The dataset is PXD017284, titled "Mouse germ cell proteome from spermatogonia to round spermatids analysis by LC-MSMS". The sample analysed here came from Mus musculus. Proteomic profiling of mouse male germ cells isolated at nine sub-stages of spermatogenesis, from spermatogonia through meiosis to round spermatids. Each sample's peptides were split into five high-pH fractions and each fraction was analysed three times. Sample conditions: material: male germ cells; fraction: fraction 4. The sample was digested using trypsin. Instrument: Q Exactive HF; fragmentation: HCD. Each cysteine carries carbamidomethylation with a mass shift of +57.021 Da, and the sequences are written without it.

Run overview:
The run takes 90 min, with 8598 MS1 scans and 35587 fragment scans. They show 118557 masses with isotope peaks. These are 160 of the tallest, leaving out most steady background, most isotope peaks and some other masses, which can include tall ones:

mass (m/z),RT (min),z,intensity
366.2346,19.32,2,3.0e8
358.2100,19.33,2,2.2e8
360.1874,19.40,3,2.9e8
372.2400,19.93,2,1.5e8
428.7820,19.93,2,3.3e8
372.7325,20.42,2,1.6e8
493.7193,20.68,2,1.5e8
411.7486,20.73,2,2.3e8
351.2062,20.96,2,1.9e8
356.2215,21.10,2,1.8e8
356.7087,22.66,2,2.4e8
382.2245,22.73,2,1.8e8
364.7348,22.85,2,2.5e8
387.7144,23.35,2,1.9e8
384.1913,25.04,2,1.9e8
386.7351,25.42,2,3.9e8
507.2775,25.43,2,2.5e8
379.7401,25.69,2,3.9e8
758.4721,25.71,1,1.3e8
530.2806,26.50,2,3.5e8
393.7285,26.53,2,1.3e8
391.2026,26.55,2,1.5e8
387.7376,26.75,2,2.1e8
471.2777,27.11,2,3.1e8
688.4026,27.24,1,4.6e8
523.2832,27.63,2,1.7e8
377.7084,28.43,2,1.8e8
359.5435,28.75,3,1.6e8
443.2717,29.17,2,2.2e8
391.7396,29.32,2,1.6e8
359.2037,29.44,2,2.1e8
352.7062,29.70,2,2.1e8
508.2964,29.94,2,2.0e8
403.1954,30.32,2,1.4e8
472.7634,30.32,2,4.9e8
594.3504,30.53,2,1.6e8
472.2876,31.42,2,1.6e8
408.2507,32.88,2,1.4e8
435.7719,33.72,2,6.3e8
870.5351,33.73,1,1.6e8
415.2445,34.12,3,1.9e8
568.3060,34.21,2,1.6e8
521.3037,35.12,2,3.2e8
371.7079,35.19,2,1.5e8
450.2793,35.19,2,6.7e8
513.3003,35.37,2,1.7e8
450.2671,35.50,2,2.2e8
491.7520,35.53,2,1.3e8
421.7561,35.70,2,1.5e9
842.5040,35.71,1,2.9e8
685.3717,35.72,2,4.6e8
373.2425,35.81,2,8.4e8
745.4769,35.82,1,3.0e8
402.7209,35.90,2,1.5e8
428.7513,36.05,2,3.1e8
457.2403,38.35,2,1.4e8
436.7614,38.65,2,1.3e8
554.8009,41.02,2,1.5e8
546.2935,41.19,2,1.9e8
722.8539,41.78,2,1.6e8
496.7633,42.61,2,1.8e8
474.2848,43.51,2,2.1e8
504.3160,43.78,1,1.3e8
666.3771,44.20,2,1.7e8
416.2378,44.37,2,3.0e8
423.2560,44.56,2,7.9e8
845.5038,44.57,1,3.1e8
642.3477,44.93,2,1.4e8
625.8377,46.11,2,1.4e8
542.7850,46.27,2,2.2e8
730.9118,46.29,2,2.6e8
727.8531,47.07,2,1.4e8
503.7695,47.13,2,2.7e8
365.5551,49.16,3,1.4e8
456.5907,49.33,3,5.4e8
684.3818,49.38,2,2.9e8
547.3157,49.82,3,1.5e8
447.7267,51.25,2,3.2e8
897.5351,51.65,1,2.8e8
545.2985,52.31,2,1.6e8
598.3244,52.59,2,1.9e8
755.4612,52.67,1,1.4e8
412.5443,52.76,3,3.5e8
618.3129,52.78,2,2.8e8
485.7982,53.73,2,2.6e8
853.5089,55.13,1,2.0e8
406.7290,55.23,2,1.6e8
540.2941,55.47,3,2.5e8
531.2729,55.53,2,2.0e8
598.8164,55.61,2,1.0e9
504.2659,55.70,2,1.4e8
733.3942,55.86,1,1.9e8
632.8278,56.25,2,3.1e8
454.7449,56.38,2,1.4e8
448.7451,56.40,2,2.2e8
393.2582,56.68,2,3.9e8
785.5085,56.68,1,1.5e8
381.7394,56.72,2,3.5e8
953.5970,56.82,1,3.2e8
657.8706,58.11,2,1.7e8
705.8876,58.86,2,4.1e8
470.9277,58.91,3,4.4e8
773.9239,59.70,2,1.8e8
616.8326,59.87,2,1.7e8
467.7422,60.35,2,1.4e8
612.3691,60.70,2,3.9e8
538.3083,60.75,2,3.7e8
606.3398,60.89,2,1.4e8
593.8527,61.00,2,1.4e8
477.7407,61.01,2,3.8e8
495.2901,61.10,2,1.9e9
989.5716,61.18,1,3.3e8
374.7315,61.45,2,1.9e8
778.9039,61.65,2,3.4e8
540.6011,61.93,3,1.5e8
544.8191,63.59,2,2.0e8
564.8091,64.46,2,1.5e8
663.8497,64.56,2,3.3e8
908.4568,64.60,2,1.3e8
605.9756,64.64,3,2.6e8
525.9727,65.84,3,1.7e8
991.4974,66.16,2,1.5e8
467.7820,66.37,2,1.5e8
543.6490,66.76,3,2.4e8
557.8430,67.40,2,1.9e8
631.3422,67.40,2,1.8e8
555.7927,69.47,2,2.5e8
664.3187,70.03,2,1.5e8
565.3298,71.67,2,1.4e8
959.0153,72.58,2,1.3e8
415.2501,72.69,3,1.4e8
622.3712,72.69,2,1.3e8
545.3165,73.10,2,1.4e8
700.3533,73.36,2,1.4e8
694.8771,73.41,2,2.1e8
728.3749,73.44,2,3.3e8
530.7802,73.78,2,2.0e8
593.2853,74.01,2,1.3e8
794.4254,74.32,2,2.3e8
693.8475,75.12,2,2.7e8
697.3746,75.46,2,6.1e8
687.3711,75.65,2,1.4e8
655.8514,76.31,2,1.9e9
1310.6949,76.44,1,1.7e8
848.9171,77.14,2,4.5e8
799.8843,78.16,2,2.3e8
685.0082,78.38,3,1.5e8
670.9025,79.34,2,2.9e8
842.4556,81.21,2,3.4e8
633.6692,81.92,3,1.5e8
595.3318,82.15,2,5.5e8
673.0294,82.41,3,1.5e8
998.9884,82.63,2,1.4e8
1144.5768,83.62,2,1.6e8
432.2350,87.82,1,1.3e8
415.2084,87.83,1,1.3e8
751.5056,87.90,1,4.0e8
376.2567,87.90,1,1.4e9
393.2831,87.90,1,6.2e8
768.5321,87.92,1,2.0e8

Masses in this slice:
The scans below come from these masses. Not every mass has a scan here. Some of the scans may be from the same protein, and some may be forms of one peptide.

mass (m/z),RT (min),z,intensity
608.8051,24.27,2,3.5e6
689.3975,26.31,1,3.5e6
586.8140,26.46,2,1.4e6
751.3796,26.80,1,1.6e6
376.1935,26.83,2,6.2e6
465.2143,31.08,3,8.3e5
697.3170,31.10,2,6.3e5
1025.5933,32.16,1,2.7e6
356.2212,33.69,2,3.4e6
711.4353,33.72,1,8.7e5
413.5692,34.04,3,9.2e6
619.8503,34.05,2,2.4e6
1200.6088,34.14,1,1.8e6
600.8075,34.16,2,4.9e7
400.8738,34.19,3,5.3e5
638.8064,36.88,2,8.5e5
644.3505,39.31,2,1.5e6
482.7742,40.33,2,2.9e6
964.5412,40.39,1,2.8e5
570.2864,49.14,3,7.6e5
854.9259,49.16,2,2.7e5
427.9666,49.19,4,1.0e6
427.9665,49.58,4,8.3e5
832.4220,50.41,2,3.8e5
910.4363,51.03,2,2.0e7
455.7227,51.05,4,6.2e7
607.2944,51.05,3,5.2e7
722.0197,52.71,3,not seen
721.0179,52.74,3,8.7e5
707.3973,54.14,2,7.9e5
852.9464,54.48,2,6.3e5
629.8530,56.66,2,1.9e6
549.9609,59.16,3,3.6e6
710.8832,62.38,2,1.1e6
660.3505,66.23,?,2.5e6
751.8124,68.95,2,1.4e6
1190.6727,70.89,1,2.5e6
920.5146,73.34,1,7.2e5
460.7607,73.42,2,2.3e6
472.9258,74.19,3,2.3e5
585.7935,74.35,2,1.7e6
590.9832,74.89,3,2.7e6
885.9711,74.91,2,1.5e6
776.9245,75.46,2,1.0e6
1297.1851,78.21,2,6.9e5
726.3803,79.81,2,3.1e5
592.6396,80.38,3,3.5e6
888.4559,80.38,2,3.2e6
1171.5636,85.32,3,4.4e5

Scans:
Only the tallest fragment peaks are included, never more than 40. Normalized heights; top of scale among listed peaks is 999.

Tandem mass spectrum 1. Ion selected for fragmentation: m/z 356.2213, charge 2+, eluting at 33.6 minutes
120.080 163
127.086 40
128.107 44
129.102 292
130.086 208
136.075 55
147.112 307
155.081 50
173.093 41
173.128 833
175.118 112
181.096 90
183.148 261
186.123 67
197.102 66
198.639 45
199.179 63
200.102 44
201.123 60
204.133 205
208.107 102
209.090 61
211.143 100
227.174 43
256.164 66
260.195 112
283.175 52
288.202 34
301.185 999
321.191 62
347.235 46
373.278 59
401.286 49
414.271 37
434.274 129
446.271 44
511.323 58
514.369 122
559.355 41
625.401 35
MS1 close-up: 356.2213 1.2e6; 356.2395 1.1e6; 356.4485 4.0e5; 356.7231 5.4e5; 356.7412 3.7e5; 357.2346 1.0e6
Peptide: SLPIPGK
Match probability: 98%
Alternatives: none found
Assigned peaks: 147.112: y1 +K; 204.133: y2 +G; 301.185: y3 +P; 414.271: y4 +I; 511.323: y5 +P; 256.164: y5++; 201.123: b2 +SL; 129.102: y1-H2O; 130.086: y1-NH3; 186.123: y2-H2O; 283.175: y3-H2O; 173.128: a2; 127.086: internal PG-CO; 155.081: internal PG; 183.148: internal LP-CO; 211.143: internal LP

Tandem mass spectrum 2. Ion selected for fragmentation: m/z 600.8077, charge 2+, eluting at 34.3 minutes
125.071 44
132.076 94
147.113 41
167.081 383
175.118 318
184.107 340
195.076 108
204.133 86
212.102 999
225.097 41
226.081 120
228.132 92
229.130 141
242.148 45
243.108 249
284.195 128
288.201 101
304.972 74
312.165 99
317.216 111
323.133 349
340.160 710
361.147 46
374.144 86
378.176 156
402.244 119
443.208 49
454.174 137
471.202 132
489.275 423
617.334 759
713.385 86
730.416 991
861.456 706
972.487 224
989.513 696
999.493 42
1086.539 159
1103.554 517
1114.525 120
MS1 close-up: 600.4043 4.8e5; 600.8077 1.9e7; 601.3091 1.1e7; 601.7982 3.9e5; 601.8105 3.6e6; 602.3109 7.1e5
Peptide: PNQMLQSNLR
Match probability: 99%
Alternatives: none found
Assigned peaks: 175.118: y1 +R; 288.201: y2 +L; 402.244: y3 +N; 489.275: y4 +S; 617.334: y5 +Q; 730.416: y6 +L; 861.456: y7 +M; 989.513: y8 +Q; 1103.554: y9 +N; 212.102: b2 +PN; 340.160: b3 +Q; 471.202: b4 +M; 713.385: y6-NH3; 972.487: y8-NH3; 1086.539: y9-NH3; 195.076: b2-NH3; 323.133: b3-NH3; 454.174: b4-NH3; 184.107: a2; 312.165: a3; 443.208: a4; 228.132: internal NL; 242.148: internal LQ; 243.108: internal NQ

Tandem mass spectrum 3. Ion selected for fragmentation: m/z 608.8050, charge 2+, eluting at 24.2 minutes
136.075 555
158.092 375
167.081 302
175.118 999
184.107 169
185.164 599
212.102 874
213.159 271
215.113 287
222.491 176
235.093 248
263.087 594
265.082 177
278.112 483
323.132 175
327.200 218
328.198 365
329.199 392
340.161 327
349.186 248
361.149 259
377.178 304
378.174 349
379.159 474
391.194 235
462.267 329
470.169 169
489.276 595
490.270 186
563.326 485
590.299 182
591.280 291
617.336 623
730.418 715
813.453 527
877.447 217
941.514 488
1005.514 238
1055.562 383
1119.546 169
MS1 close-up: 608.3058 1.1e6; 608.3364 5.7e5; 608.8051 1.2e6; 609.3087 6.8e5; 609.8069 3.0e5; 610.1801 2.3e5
Against scan 2, the neutral mass is about 15.99 Da heavier. The peaks in common include scan 2's b2, b3, y1, y4, y5 and y6. Shifted by that mass: scan 2's y7 to 877.447, y8 to 1005.514, y9 to 1119.546.
Peptide: PNQM(+15.99)LQSNLR
Match probability: 99%
Alternatives: none found
Assigned peaks: 175.118: y1 +R; 489.276: y4 +SNL; 617.336: y5 +Q; 730.418: y6 +L; 877.447: y7 +M(+15.99); 1005.514: y8 +Q; 1119.546: y9 +N; 212.102: b2 +PN; 340.161: b3 +Q; 158.092: y1-NH3; 813.453: y7-CH4SO; 941.514: y8-CH4SO; 1055.562: y9-CH4SO; 323.132: b3-NH3; 470.169: b4-NH3; 184.107: a2

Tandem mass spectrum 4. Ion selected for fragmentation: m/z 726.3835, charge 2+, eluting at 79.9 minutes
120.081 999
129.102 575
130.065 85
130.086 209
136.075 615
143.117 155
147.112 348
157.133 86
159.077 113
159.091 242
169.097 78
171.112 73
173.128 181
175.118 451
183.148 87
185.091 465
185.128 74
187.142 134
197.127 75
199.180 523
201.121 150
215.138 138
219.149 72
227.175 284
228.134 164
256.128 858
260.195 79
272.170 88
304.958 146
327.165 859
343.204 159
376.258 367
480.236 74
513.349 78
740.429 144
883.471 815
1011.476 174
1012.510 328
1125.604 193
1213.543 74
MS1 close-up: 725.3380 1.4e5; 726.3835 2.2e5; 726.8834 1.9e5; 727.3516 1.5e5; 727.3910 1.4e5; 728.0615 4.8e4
Peptide: (+42.01)-AAAALEPWSAVAPR
Match probability: 99%
Alternatives: none found
Assigned peaks: 175.118: y1 +R; 272.170: y2 +P; 343.204: y3 +A; 883.471: y8; 1012.510: y9 +E; 1125.604: y10 +L; 185.091: b2 +(+42.01)-AA; 256.128: b3 +A; 327.165: b4 +A; 228.134: a3; 143.117: internal AV-CO; 157.133: internal AL-CO; 159.077: internal SA; 169.097: internal AP; 171.112: internal AV; 185.128: internal AL; 159.091: W immonium

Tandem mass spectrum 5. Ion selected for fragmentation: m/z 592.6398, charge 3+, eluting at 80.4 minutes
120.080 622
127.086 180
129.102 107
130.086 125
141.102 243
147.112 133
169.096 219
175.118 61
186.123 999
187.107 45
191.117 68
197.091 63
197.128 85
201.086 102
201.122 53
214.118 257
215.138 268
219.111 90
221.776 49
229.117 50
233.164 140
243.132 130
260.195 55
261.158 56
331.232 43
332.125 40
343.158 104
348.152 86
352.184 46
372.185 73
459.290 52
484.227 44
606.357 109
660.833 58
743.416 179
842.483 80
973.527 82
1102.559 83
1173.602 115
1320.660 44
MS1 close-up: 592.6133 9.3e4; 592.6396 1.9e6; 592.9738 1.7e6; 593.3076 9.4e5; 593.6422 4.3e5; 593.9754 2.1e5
Peptide: NVELFAEMVHFQALK
Match probability: 99%
Alternatives: none found
Assigned peaks: 147.112: y1 +K; 260.195: y2 +L; 331.232: y3 +A; 459.290: y4 +Q; 606.357: y5 +F; 743.416: y6 +H; 842.483: y7 +V; 973.527: y8 +M; 1102.559: y9 +E; 1173.602: y10 +A; 1320.660: y11 +F; 660.833: y11++; 214.118: b2 +NV; 343.158: b3 +E; 129.102: y1-H2O; 130.086: y1-NH3; 197.091: b2-NH3; 186.123: a2; 191.117: internal FA-CO; 201.086: internal AE; 201.122: internal VE-CO; 215.138: internal EL-CO; 219.111: internal FA; 229.117: internal VE; 233.164: internal LF-CO; 243.132: internal EL; 261.158: internal LF; 332.125: internal AEM; 348.152: internal FAE; 484.227: internal HFQA; 120.080: F immonium

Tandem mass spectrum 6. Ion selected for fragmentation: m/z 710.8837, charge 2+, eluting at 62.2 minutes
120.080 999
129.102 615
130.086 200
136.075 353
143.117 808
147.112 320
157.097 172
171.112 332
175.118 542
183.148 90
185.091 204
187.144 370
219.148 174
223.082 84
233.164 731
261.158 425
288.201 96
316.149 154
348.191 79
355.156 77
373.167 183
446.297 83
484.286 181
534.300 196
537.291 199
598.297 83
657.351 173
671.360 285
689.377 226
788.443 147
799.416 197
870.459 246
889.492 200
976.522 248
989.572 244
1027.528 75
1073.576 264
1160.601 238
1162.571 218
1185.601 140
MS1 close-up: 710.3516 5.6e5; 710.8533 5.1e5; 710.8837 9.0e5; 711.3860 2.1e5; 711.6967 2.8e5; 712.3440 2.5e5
Peptide: LFSPSTVQDSLVK
Match probability: 99%
Alternatives: none found
Assigned peaks: 147.112: y1 +K; 446.297: y4 +SLV; 689.377: y6 +QD; 788.443: y7 +V; 889.492: y8 +T; 976.522: y9 +S; 1073.576: y10 +P; 537.291: y10++; 1160.601: y11 +S; 261.158: b2 +LF; 348.191: b3 +S; 129.102: y1-H2O; 130.086: y1-NH3; 671.360: y6-H2O; 233.164: a2; 157.097: internal SP-CO; 185.091: internal SP; 316.149: internal DSL; 373.167: internal SPST; 120.080: F immonium

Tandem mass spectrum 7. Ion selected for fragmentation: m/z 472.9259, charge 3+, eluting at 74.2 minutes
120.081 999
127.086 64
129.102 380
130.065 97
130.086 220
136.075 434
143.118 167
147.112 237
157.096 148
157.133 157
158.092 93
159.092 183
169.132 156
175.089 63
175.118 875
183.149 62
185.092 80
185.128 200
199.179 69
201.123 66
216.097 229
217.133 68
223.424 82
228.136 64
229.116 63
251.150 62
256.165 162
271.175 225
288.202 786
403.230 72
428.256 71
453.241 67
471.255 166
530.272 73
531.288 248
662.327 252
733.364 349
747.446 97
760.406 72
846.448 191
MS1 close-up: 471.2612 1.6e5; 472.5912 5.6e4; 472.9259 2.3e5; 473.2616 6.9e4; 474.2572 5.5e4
Peptide: SQIAAIVAMQDLR at M+1
Match probability: 98%
Alternatives: none found
Assigned peaks: 175.118: y1 +R; 288.202: y2 +L; 403.230: y3 +D; 531.288: y4 +Q; 662.327: y5 +M; 733.364: y6 +A; 216.097: b2 +SQ; 471.255: b5 +IAA; 158.092: y1-NH3; 271.175: y2-NH3; 453.241: b5-H2O; 157.133: internal IA-CO; 185.128: internal IA; 201.123: internal DL-CO; 229.116: internal DL; 256.165: internal IAA

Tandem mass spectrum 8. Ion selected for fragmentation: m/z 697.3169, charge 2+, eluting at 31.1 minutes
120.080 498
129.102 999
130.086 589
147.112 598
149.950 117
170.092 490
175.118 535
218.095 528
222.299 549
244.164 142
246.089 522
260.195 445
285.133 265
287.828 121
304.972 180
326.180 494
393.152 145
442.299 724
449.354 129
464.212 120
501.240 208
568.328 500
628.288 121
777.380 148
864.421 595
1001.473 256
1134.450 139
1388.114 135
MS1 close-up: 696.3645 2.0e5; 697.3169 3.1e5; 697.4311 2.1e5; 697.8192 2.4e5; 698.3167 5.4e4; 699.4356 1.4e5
Peptide: NMFHSCTGQALK
Match probability: 99%
Alternatives: none found
Assigned peaks: 147.112: y1 +K; 260.195: y2 +L; 777.380: y7; 864.421: y8 +S; 1001.473: y9 +H; 501.240: y9++; 246.089: b2 +NM; 393.152: b3 +F; 1134.450: b10; 129.102: y1-H2O; 130.086: y1-NH3; 218.095: a2; 285.133: internal FH; 120.080: F immonium

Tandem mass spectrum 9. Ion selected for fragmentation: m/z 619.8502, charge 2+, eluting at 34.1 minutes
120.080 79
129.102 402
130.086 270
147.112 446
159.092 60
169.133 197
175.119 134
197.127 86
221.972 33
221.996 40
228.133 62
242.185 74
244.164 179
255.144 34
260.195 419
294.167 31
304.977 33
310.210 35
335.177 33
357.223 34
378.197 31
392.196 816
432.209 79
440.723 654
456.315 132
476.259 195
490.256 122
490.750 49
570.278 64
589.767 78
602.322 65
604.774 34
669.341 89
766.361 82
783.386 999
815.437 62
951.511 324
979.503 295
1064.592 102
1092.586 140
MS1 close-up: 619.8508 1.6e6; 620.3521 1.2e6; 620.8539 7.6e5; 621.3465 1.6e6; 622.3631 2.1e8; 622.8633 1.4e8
Peptide: HRFEVNPVLK
Match probability: 99%
Alternatives: none found
Assigned peaks: 147.112: y1 +K; 260.195: y2 +L; 456.315: y4 +PV; 294.167: b2 +HR; 570.278: b4 +FE; 669.341: b5 +V; 335.177: b5++; 783.386: b6 +N; 392.196: b6++; 440.723: b7++ +P; 979.503: b8 +V; 490.256: b8++; 1092.586: b9 +L; 129.102: y1-H2O; 130.086: y1-NH3; 242.185: y2-H2O; 766.361: b6-NH3; 432.209: b7-NH3++; 951.511: a8; 1064.592: a9; 169.133: internal PV-CO; 197.127: internal PV; 310.210: internal PVL; 120.080: F immonium

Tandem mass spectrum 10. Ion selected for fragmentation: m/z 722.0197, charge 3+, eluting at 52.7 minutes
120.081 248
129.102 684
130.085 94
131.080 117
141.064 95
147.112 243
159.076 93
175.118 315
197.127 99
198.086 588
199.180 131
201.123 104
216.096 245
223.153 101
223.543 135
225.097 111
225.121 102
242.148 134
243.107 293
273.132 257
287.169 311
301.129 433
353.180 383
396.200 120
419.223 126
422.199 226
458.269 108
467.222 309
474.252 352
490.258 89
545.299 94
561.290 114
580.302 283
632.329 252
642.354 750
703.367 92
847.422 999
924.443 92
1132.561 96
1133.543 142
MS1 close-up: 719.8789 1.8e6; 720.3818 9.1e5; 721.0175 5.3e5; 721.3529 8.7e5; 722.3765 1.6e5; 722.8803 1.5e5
Peptide: ASGVTEFLSHSTSSQPSPVSR at M+3
Match probability: 85%
Alternatives: ASGVTEFLSHSTSSQ(+0.98)PSPVSR at M+2 5%
Assigned peaks, taking the likeliest candidate: 175.118: y1 +R; 458.269: y4 +PVS; 545.299: y5 +S; 642.354: y6 +P; 1132.561: y11; 159.076: b2 +AS; 216.096: b3 +G; 141.064: b2-H2O; 198.086: b3-H2O; 131.080: a2; 120.081: F immonium

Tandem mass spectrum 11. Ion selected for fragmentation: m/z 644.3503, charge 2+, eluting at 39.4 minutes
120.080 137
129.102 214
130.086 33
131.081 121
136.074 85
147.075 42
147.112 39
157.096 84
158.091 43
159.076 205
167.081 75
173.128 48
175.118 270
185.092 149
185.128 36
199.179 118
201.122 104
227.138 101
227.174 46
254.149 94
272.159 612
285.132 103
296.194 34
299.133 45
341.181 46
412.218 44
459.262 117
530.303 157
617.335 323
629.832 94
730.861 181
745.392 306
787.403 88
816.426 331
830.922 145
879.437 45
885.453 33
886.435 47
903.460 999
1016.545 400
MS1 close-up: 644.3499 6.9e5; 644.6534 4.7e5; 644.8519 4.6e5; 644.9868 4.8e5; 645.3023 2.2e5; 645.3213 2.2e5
Peptide: SAILSAQSAANVR
Match probability: 99%
Alternatives: none found
Assigned peaks: 175.118: y1 +R; 459.262: y4 +ANV; 530.303: y5 +A; 617.335: y6 +S; 745.392: y7 +Q; 816.426: y8 +A; 903.460: y9 +S; 1016.545: y10 +L; 159.076: b2 +SA; 272.159: b3 +I; 158.091: y1-NH3; 885.453: y9-H2O; 886.435: y9-NH3; 254.149: b3-H2O; 131.081: a2; 173.128: internal LS-CO; 185.128: internal AI; 199.179: internal IL-CO; 201.122: internal LS; 227.174: internal IL

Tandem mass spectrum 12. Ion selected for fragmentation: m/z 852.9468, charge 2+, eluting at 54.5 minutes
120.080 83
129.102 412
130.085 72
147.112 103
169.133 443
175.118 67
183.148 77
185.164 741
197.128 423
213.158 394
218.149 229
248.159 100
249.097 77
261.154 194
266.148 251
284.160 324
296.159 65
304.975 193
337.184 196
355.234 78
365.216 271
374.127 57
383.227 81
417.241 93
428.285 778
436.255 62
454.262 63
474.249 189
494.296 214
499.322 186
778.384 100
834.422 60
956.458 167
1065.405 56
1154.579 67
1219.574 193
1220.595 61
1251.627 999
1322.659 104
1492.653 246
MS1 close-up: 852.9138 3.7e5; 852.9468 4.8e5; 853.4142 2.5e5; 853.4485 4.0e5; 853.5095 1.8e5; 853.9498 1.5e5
Peptide: PVSVAPPTPAWQPETK
Match probability: 99%
Alternatives: none found
Assigned peaks: 147.112: y1 +K; 248.159: y2 +T; 474.249: y4 +PE; 1154.579: y10; 1251.627: y11 +P; 1322.659: y12 +A; 197.128: b2 +PV; 284.160: b3 +S; 383.227: b4 +V; 454.262: b5 +A; 129.102: y1-H2O; 130.085: y1-NH3; 266.148: b3-H2O; 365.216: b4-H2O; 436.255: b5-H2O; 169.133: a2; 355.234: a4; 296.159: internal PPT

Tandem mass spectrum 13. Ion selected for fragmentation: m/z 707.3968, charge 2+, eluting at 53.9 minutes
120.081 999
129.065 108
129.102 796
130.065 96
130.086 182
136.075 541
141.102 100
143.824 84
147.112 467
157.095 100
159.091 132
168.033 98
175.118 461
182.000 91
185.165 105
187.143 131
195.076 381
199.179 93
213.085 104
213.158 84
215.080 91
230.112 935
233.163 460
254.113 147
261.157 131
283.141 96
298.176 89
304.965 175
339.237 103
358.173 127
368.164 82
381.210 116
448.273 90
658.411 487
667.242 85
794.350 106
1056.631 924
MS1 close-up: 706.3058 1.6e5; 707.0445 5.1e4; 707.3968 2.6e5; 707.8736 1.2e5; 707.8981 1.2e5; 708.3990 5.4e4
Peptide: TQQPSLTPLSTIK
Match probability: 90%
Alternatives: none found
Assigned peaks: 147.112: y1 +K; 448.273: y4 +STI; 658.411: y6 +PL; 1056.631: y10; 230.112: b2 +TQ; 358.173: b3 +Q; 129.102: y1-H2O; 130.086: y1-NH3; 213.085: b2-NH3; 298.176: internal PSL

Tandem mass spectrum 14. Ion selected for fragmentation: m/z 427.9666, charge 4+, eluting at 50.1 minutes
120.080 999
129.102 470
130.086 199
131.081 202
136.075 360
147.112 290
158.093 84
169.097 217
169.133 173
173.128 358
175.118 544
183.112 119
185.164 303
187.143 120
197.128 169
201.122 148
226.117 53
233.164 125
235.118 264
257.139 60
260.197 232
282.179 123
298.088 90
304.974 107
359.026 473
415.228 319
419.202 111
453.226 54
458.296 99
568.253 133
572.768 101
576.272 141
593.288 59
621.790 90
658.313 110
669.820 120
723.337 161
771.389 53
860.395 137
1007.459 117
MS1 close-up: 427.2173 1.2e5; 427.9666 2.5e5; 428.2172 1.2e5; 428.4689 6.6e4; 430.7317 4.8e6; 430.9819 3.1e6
Peptide: VLSAPPHFHFGQTN(+0.98)R
Match probability: 95%
Alternatives: none found
Assigned peaks: 175.118: y1 +R; 576.272: y5; 723.337: y6 +F; 860.395: y7 +H; 1007.459: y8 +F; 572.768: y9++ +H; 669.820: y11++ +PP; 158.093: y1-NH3; 282.179: b3-H2O; 185.164: a2; 120.080: F immonium

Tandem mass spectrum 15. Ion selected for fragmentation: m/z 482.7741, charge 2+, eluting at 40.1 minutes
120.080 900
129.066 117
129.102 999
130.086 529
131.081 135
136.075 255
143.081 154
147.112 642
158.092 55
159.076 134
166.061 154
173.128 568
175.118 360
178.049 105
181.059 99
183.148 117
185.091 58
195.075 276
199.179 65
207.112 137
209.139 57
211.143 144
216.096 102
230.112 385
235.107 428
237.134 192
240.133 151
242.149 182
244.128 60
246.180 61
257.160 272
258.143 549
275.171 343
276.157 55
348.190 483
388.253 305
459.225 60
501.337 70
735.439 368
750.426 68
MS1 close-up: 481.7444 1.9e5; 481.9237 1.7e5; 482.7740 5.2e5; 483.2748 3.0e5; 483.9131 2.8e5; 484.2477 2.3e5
Peptide: TQSFLIQK
Match probability: 99%
Alternatives: none found
Assigned peaks: 147.112: y1 +K; 275.171: y2 +Q; 388.253: y3 +I; 501.337: y4 +L; 735.439: y6 +SF; 230.112: b2 +TQ; 129.102: y1-H2O; 130.086: y1-NH3; 257.160: y2-H2O; 258.143: y2-NH3; 207.112: internal SF-CO; 216.096: internal QS; 235.107: internal SF; 242.149: internal IQ; 348.190: internal SFL; 120.080: F immonium

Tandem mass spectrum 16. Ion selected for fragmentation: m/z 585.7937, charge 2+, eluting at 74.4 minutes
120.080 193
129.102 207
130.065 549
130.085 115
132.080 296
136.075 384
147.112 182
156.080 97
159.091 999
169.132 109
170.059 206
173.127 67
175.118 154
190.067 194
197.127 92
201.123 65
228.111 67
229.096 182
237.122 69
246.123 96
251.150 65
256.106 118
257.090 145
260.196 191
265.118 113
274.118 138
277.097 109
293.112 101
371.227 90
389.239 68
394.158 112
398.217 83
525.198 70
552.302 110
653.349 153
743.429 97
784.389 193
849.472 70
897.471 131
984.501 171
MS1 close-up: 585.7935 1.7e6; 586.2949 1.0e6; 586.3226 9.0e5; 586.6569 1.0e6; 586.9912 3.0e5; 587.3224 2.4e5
Peptide: WSIMTYELK
Match probability: 99%
Alternatives: none found
Assigned peaks: 147.112: y1 +K; 260.196: y2 +L; 389.239: y3 +E; 552.302: y4 +Y; 653.349: y5 +T; 784.389: y6 +M; 897.471: y7 +I; 984.501: y8 +S; 274.118: b2 +WS; 129.102: y1-H2O; 130.085: y1-NH3; 371.227: y3-H2O; 256.106: b2-H2O; 246.123: a2; 173.127: internal SI-CO; 201.123: internal SI; 237.122: internal TY-CO; 265.118: internal TY; 293.112: internal YE; 394.158: internal TYE; 525.198: internal MTYE; 136.075: Y immonium; 159.091: W immonium

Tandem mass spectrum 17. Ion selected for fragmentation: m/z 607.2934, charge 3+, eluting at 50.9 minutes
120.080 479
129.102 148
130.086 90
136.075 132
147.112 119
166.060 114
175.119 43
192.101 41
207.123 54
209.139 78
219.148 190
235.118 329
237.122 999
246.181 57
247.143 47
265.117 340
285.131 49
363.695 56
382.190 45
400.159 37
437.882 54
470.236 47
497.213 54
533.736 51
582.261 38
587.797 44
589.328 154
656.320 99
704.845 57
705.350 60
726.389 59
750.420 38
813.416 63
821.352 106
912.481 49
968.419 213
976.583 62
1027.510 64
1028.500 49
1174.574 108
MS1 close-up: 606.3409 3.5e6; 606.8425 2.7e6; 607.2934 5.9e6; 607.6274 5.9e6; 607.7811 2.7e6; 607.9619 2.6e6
Peptide: TYFPHFDVSHGSAQVK
Match probability: 99%
Alternatives: none found
Assigned peaks: 147.112: y1 +K; 246.181: y2 +V; 589.328: y6; 726.389: y7 +H; 363.695: y7++; 813.416: y8 +S; 912.481: y9 +V; 1027.510: y10 +D; 1174.574: y11 +F; 587.797: y11++; 656.320: y12++ +H; 704.845: y13++ +P; 470.236: y13+++; 265.117: b2 +TY; 129.102: y1-H2O; 130.086: y1-NH3; 237.122: a2; 207.123: internal PH-CO; 235.118: internal PH; 285.131: internal HF; 400.159: internal HFD; 497.213: internal PHFD; 120.080: F immonium; 136.075: Y immonium; 705.350: y13++ isotope

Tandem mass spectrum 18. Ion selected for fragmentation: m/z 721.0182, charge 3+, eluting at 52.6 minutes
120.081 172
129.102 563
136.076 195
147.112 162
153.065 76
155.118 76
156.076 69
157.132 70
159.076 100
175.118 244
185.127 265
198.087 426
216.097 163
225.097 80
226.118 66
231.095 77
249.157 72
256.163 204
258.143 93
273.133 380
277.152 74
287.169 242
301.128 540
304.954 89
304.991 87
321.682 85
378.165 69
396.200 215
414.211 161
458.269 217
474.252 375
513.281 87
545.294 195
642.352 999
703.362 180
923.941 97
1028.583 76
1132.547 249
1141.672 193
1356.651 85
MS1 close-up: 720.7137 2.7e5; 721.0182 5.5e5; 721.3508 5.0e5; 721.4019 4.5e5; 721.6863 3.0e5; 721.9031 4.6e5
Peptide: ASGVTEFLSHSTSSQPSPVSR
Match probability: 90%
Alternatives: none found
Assigned peaks: 175.118: y1 +R; 458.269: y4 +PVS; 545.294: y5 +S; 642.352: y6 +P; 321.682: y6++; 1132.547: y11; 1356.651: y13 +SH; 923.941: y17++; 159.076: b2 +AS; 216.097: b3 +G; 198.087: b3-H2O; 258.143: internal GVT; 378.165: internal TEF; 120.081: F immonium
Probably co-isolated: HYIVLLASAPTEK, charge 2, m/z 721.40; its peaks: 147.112: y1; 301.128: b2; 414.211: b3; 474.252: y4; 513.281: b4; 703.362: y7; 1141.672: y11

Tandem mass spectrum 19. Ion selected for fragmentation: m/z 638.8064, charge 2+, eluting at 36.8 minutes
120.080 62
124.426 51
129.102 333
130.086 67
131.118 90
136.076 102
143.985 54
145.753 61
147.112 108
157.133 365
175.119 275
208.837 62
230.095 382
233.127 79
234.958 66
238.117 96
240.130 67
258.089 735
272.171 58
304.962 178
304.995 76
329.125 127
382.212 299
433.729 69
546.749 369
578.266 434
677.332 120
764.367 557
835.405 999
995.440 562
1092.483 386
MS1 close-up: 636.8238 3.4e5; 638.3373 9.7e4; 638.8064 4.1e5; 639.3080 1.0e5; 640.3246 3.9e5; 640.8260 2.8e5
Peptide: ALPCASVGCSVR
Match probability: 99%
Alternatives: none found
Assigned peaks: 175.119: y1 +R; 578.266: y5; 677.332: y6 +V; 764.367: y7 +S; 835.405: y8 +A; 995.440: y9 +C; 1092.483: y10 +P; 546.749: y10++; 157.133: a2; 230.095: internal PC-CO; 258.089: internal PC; 329.125: internal PCA

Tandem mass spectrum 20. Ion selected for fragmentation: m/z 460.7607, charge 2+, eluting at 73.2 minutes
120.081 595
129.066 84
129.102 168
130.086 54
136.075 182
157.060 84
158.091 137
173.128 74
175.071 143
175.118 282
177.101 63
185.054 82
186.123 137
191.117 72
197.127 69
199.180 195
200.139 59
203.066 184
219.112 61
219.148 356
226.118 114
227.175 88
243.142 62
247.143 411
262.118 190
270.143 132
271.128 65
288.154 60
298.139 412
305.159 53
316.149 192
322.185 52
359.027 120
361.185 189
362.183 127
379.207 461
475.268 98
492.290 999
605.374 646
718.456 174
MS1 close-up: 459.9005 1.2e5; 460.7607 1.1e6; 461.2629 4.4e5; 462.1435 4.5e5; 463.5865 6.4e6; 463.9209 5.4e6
Peptide: N(+0.98)SLILGFR
Match probability: 98%
Alternatives: none found
Assigned peaks: 175.118: y1 +R; 322.185: y2 +F; 379.207: y3 +G; 492.290: y4 +L; 605.374: y5 +I; 718.456: y6 +L; 203.066: b2 +N(+0.98)S; 316.149: b3 +L; 158.091: y1-NH3; 305.159: y2-NH3; 362.183: y3-NH3; 475.268: y4-NH3; 185.054: b2-H2O; 298.139: b3-H2O; 175.071: a2; 288.154: a3; 199.180: internal LI-CO; 227.175: internal LI; 120.081: F immonium

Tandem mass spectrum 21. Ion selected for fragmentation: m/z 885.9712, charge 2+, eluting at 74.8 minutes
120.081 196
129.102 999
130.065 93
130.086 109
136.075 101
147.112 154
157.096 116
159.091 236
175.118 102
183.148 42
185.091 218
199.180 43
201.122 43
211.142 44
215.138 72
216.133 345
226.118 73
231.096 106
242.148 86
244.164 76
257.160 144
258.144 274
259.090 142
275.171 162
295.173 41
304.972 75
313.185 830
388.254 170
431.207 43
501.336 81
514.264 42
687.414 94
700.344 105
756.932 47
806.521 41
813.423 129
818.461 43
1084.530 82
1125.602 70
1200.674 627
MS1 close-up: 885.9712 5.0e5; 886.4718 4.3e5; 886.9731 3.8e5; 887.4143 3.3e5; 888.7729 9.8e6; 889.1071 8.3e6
Peptide: EEPSKPATLMWLIQK
Match probability: 99%
Alternatives: none found
Assigned peaks: 147.112: y1 +K; 275.171: y2 +Q; 388.254: y3 +I; 501.336: y4 +L; 687.414: y5 +W; 818.461: y6 +M; 1200.674: y10; 756.932: y13++ +PSK; 259.090: b2 +EE; 1084.530: b10; 129.102: y1-H2O; 130.086: y1-NH3; 257.160: y2-H2O; 258.144: y2-NH3; 231.096: a2; 295.173: internal PSK-H2O; 313.185: internal PSK; 431.207: internal LMW; 514.264: internal PATLM; 700.344: internal PATLMW; 159.091: W immonium

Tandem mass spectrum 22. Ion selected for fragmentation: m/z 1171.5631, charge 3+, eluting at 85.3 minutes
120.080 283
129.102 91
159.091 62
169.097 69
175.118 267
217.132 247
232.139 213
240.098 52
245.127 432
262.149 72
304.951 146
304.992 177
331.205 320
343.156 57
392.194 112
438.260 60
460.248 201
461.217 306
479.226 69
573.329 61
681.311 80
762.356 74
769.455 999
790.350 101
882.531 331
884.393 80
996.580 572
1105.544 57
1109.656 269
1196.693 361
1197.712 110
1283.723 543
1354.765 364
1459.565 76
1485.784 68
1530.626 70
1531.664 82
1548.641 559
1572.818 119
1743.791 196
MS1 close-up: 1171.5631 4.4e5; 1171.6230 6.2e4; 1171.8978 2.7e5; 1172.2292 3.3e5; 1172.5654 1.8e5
Peptide: ASTVMYHPEGESSTAPFFSMASSLNLPVLEVGR at M+1
Match probability: 99%
Alternatives: none found
Assigned peaks: 175.118: y1 +R; 232.139: y2 +G; 331.205: y3 +V; 460.248: y4 +E; 573.329: y5 +L; 769.455: y7 +PV; 882.531: y8 +L; 996.580: y9 +N; 1109.656: y10 +L; 1196.693: y11 +S; 1283.723: y12 +S; 1354.765: y13 +A; 1485.784: y14 +M; 1572.818: y15 +S; 790.350: b7; 1548.641: b15; 1530.626: b15-H2O; 762.356: a7; 169.097: internal AP; 217.132: internal PF-CO; 245.127: internal PF; 392.194: internal PFF; 479.226: internal PFFS; 120.080: F immonium

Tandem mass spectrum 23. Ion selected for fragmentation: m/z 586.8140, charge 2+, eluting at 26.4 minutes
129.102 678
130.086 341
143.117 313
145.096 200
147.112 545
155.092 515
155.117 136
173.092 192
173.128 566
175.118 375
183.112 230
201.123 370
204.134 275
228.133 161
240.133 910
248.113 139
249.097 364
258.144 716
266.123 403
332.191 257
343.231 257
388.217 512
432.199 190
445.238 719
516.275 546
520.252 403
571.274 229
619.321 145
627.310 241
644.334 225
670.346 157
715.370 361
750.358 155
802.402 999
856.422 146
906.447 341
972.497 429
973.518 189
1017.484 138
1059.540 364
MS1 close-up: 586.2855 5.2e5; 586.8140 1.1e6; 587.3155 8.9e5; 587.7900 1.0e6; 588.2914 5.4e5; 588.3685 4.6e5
Peptide: LSGLSAQAGPSGK
Match probability: 99%
Alternatives: none found
Assigned peaks: 147.112: y1 +K; 204.134: y2 +G; 388.217: y4 +PS; 445.238: y5 +G; 516.275: y6 +A; 644.334: y7 +Q; 715.370: y8 +A; 802.402: y9 +S; 1059.540: y12 +SGL; 201.123: b2 +LS; 258.144: b3 +G; 129.102: y1-H2O; 130.086: y1-NH3; 627.310: y7-NH3; 183.112: b2-H2O; 240.133: b3-H2O; 173.128: a2

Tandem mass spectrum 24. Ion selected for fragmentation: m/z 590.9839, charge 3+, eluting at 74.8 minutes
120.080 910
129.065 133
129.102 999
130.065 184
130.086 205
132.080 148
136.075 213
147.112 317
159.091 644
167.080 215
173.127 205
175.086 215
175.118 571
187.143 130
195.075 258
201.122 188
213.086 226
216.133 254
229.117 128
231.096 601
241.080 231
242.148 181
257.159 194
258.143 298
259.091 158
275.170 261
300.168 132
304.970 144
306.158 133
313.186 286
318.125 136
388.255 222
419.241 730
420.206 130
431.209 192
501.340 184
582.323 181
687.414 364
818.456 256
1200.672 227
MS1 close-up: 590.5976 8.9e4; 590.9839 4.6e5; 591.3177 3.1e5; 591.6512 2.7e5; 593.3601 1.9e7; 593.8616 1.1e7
Same neutral mass as scan 21, in a different charge state and at about the same time. Recurring here: scan 21's b2, y1, y2, y3, y4, y5, y6 and y10.
Peptide: EEPSKPATLMWLIQK
Match probability: 99%
Alternatives: none found
Assigned peaks: 147.112: y1 +K; 275.170: y2 +Q; 388.255: y3 +I; 501.340: y4 +L; 687.414: y5 +W; 818.456: y6 +M; 1200.672: y10; 259.091: b2 +EE; 129.102: y1-H2O; 130.086: y1-NH3; 257.159: y2-H2O; 258.143: y2-NH3; 241.080: b2-H2O; 231.096: a2; 313.186: internal PSK; 431.209: internal LMW; 582.323: internal PSKPAT; 159.091: W immonium

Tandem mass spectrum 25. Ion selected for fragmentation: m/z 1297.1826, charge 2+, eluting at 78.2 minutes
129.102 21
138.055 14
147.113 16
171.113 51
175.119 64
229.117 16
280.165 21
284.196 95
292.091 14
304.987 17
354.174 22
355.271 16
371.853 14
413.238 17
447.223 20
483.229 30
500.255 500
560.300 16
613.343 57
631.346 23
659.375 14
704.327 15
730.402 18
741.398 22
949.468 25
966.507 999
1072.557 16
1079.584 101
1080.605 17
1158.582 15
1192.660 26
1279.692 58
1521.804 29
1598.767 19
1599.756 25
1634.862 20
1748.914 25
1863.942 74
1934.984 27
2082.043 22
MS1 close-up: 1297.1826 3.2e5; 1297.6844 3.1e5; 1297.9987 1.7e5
Peptide: VALVEFADNLNQSLIPQQIPNNR
Match probability: 99%
Alternatives: none found
Assigned peaks: 175.119: y1 +R; 500.255: y4 +PNN; 613.343: y5 +I; 741.398: y6 +Q; 966.507: y8 +PQ; 1079.584: y9 +I; 1192.660: y10 +L; 1279.692: y11 +S; 1521.804: y13 +NQ; 1634.862: y14 +L; 1748.914: y15 +N; 1863.942: y16 +D; 1934.984: y17 +A; 2082.043: y18 +F; 171.113: b2 +VA; 284.196: b3 +L; 659.375: b6 +VEF; 730.402: b7 +A; 1072.557: b10 +DNL; 483.229: y4-NH3; 949.468: y8-NH3; 631.346: y11-H2O++; 229.117: internal VE; 354.174: internal PQQ; 413.238: internal ALVE; 447.223: internal VEFA

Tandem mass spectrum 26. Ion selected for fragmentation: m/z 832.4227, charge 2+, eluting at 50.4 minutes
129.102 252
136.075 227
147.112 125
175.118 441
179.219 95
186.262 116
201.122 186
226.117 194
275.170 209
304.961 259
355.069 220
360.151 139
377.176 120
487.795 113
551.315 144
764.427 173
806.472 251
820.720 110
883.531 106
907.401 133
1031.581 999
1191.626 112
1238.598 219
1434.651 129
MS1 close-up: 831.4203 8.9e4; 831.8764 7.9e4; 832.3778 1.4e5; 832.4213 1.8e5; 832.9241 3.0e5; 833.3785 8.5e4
Peptide: ISGQSCPGIGGVYLQK
Match probability: 90%
Alternatives: none found
Assigned peaks: 147.112: y1 +K; 275.170: y2 +Q; 551.315: y4 +YL; 764.427: y7 +GGV; 1031.581: y10 +PGI; 201.122: b2 +IS; 129.102: y1-H2O; 360.151: internal SGQS; 136.075: Y immonium

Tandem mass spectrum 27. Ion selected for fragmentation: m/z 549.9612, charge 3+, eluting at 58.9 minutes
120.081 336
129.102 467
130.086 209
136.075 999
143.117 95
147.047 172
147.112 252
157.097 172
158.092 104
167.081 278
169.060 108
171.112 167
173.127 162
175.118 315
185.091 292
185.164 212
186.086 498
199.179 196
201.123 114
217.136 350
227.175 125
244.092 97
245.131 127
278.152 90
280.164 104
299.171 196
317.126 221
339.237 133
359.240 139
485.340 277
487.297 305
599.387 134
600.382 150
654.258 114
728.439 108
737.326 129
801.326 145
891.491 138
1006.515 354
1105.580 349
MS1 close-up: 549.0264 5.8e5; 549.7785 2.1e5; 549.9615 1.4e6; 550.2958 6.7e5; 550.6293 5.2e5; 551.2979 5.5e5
Peptide: LGQMIVDYENPLKK
Match probability: 99%
Alternatives: none found
Assigned peaks: 147.112: y1 +K; 485.340: y4 +PLK; 599.387: y5 +N; 728.439: y6 +E; 891.491: y7 +Y; 1006.515: y8 +D; 1105.580: y9 +V; 171.112: b2 +LG; 299.171: b3 +Q; 129.102: y1-H2O; 130.086: y1-NH3; 143.117: a2; 317.126: internal GQM; 339.237: internal PLK; 136.075: Y immonium

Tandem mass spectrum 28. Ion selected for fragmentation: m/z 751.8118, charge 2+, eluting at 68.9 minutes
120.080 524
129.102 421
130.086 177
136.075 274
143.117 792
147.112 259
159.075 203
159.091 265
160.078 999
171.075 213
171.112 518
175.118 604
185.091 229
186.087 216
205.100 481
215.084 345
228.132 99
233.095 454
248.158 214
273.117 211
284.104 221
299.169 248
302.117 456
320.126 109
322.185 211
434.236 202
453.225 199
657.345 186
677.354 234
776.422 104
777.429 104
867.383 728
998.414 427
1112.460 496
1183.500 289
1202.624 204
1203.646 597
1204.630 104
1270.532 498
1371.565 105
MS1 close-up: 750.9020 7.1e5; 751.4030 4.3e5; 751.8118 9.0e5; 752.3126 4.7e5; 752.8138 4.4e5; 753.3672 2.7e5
Peptide: MTSANMDPAMMFR
Match probability: 99%
Alternatives: none found
Assigned peaks: 175.118: y1 +R; 322.185: y2 +F; 453.225: y3 +M; 867.383: y7; 998.414: y8 +M; 1112.460: y9 +N; 1183.500: y10 +A; 1270.532: y11 +S; 1371.565: y12 +T; 233.095: b2 +MT; 320.126: b3 +S; 215.084: b2-H2O; 302.117: b3-H2O; 205.100: a2; 159.075: internal SA; 186.087: internal AN; 273.117: internal SAN; 120.080: F immonium
Probably co-isolated: AVQPSELVGSVWTK, charge 2, m/z 750.90; its peaks: 147.112: y1; 171.112: b2; 248.158: y2; 299.169: b3; 434.236: y3; 677.354: y6; 776.422: y7

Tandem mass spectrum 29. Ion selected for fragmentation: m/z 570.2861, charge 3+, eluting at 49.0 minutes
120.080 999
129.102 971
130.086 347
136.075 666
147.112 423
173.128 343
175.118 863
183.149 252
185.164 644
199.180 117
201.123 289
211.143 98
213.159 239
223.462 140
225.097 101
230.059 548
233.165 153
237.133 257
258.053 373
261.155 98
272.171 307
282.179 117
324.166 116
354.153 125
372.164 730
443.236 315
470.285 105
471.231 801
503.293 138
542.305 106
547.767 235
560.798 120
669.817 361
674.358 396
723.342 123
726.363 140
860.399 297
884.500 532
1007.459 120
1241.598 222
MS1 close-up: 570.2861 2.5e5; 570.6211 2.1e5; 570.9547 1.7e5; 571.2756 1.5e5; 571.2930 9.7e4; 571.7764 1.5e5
Same neutral mass as scan 14, at another charge. The peaks in common include that scan's y1, y6, y7, y8 and y11++.
Peptide: VLSAPPHFHFGQTN(+0.98)R
Match probability: 98%
Alternatives: none found
Assigned peaks: 175.118: y1 +R; 723.342: y6; 860.399: y7 +H; 1007.459: y8 +F; 1241.598: y10 +PH; 669.817: y11++ +P; 213.159: b2 +VL; 282.179: b3-H2O; 185.164: a2; 120.080: F immonium

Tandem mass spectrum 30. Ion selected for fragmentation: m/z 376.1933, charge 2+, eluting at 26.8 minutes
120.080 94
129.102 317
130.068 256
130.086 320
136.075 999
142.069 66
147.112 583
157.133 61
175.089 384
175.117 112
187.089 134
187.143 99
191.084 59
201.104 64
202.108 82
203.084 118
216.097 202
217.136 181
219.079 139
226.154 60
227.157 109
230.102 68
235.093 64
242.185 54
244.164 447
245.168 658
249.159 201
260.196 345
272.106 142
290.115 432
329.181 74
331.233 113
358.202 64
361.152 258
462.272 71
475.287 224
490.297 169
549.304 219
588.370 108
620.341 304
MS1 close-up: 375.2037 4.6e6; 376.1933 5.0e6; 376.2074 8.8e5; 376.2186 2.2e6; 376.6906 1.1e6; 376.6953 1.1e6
Peptide: MASMAIK
Match probability: 99%
Alternatives: none found
Assigned peaks: 147.112: y1 +K; 260.196: y2 +I; 331.233: y3 +A; 462.272: y4 +M; 549.304: y5 +S; 620.341: y6 +A; 203.084: b2 +MA; 290.115: b3 +S; 129.102: y1-H2O; 130.086: y1-NH3; 242.185: y2-H2O; 272.106: b3-H2O; 175.089: a2; 361.152: internal ASMA

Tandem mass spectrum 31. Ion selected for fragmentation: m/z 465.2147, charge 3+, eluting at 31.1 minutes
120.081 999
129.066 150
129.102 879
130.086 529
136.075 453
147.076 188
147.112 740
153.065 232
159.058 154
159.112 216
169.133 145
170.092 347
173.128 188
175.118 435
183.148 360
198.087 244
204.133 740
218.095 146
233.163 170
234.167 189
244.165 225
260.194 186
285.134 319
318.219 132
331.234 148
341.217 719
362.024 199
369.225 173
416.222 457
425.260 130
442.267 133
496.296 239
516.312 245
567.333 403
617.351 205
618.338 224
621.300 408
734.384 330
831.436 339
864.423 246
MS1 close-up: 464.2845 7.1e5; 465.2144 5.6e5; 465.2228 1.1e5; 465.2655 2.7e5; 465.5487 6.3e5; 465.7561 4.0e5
The same neutral mass as scan 8, in a different charge state and at about the same time. Shared peaks include that scan's y1, y2 and y8.
Peptide: NMFHSCTGQALK
Match probability: 99%
Alternatives: none found
Assigned peaks: 147.112: y1 +K; 260.194: y2 +L; 331.234: y3 +A; 516.312: y5 +GQ; 617.351: y6 +T; 864.423: y8 +SC; 129.102: y1-H2O; 130.086: y1-NH3; 442.267: y4-NH3; 218.095: a2; 120.081: F immonium

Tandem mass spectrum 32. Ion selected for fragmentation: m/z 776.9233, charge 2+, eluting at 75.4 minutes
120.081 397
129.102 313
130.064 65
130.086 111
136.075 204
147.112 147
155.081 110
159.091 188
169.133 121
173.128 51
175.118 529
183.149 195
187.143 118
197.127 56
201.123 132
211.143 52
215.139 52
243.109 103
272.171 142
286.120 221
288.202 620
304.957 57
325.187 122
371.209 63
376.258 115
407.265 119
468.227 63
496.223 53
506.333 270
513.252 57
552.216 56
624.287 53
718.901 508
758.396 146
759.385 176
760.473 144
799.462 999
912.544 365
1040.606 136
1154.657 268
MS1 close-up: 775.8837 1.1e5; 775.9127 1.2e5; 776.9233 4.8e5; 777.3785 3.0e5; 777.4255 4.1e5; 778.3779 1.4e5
Peptide: MGPLNQLPVVTDIR
Match probability: 99%
Alternatives: none found
Assigned peaks: 175.118: y1 +R; 288.202: y2 +I; 799.462: y7; 912.544: y8 +L; 1040.606: y9 +Q; 1154.657: y10 +N; 286.120: b3 +MGP; 513.252: b5 +LN; 496.223: b5-NH3; 624.287: b6-NH3; 155.081: internal GP; 169.133: internal PV-CO; 173.128: internal VT-CO; 183.149: internal PL-CO; 197.127: internal PV; 201.123: internal VT; 211.143: internal PL; 243.109: internal NQ; 325.187: internal PLN

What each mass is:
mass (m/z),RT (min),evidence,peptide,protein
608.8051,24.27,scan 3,PNQM(+15.99)LQSNLR,Pnma6e
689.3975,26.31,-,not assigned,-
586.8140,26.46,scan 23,LSGLSAQAGPSGK,Cabin1
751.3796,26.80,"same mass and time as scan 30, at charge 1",MASMAIK,Utp20
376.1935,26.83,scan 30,MASMAIK,Utp20
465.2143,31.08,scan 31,NMFHSCTGQALK,Utp20
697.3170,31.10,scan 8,NMFHSCTGQALK,Utp20
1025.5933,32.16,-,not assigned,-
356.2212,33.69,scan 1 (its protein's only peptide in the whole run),SLPIPGK,Gtse1 (or a close relative) (rests on one peptide)
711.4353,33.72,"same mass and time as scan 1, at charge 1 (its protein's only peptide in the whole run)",SLPIPGK,Gtse1 (or a close relative) (rests on one peptide)
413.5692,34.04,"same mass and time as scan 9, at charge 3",HRFEVNPVLK,Ctps1
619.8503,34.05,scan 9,HRFEVNPVLK,Ctps1
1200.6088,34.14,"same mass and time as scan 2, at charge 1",PNQMLQSNLR,Pnma6e
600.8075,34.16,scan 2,PNQMLQSNLR,Pnma6e
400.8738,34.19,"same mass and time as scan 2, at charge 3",PNQMLQSNLR,Pnma6e
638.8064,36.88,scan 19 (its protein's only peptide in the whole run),ALPCASVGCSVR,Sde2 (rests on one peptide)
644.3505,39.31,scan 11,SAILSAQSAANVR,Cabin1
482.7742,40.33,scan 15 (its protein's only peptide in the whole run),TQSFLIQK,Bcl10 (rests on one peptide)
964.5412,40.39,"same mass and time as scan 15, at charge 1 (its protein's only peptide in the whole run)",TQSFLIQK,Bcl10 (rests on one peptide)
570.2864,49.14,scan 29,VLSAPPHFHFGQTN(+0.98)R,Eef1g
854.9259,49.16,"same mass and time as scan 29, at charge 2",VLSAPPHFHFGQTN(+0.98)R,Eef1g
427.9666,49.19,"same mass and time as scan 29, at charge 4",VLSAPPHFHFGQTN(+0.98)R,Eef1g
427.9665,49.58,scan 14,VLSAPPHFHFGQTN(+0.98)R,Eef1g
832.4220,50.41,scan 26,ISGQSCPGIGGVYLQK,Rapgef6
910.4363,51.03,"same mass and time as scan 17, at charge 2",TYFPHFDVSHGSAQVK,Hba-a1
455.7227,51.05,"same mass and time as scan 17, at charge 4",TYFPHFDVSHGSAQVK,Hba-a1
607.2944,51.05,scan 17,TYFPHFDVSHGSAQVK,Hba-a1
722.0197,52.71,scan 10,ASGVTEFLSHSTSSQPSPVSR at M+3,Mlxip
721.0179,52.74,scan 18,ASGVTEFLSHSTSSQPSPVSR,Mlxip
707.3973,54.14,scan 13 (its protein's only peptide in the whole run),TQQPSLTPLSTIK,Egr1 (rests on one peptide)
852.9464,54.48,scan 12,PVSVAPPTPAWQPETK,Larp1
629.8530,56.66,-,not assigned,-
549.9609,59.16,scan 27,LGQMIVDYENPLKK,Nckap1
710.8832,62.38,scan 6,LFSPSTVQDSLVK,Mlxip
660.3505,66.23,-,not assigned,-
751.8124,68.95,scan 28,MTSANMDPAMMFR,Rapgef6
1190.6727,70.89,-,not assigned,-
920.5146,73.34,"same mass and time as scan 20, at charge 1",N(+0.98)SLILGFR,Lrpprc
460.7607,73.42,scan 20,N(+0.98)SLILGFR,Lrpprc
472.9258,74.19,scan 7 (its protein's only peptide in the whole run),SQIAAIVAMQDLR at M+1,Mtfr2 (rests on one peptide)
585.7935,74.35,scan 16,WSIMTYELK,Dgkh
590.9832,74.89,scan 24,EEPSKPATLMWLIQK,Utp20
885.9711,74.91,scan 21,EEPSKPATLMWLIQK,Utp20
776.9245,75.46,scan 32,MGPLNQLPVVTDIR,Cabin1
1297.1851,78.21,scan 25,VALVEFADNLNQSLIPQQIPNNR,Pnma6e (or a close relative)
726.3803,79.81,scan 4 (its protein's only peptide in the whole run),(+42.01)-AAAALEPWSAVAPR,Srrd (rests on one peptide)
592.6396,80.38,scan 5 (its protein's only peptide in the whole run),NVELFAEMVHFQALK,Arhgef2 (rests on one peptide)
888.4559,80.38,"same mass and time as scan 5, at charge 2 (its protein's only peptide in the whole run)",NVELFAEMVHFQALK,Arhgef2 (rests on one peptide)
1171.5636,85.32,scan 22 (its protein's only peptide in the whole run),ASTVMYHPEGESSTAPFFSMASSLNLPVLEVGR at M+1,Bcl10 (rests on one peptide)

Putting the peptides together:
- Scans 2, 3 and 25: 2 peptides of PNMA family member 6E (Pnma6e, A0A140LIU8). These scans cover residues 72-94 and 578-587 of its 765 residues. 1 of the peptides could also come from a close relative.
- Scans 6, 10 and 18: 2 peptides of MLX-interacting protein (Mlxip, Q2VPU4). These scans cover residues 624-657 of its 917 residues.
- Scans 8, 21, 24, 30 and 31: 3 peptides of Small subunit processome component 20 homolog (Utp20, Q5XG71). These scans cover residues 237-248, 2345-2351 and 2614-2628 of its 2788 residues.
- Scans 11, 23 and 32: 3 peptides of Calcineurin-binding protein cabin-1 (Cabin1, G3X8Q1). These scans cover residues 1412-1424, 1725-1738 and 2141-2153 of its 2187 residues.
- Scans 15 and 22: 2 peptides of B-cell lymphoma/leukemia 10 (Bcl10, Q9Z0H7). These scans cover residues 91-98 and 149-181 of its 233 residues.
- Scans 26 and 28: 2 peptides of Rap guanine nucleotide exchange factor (GEF) 6 (Rapgef6, Q5NCJ5). These scans cover residues 768-780 and 1000-1015 of its 1131 residues.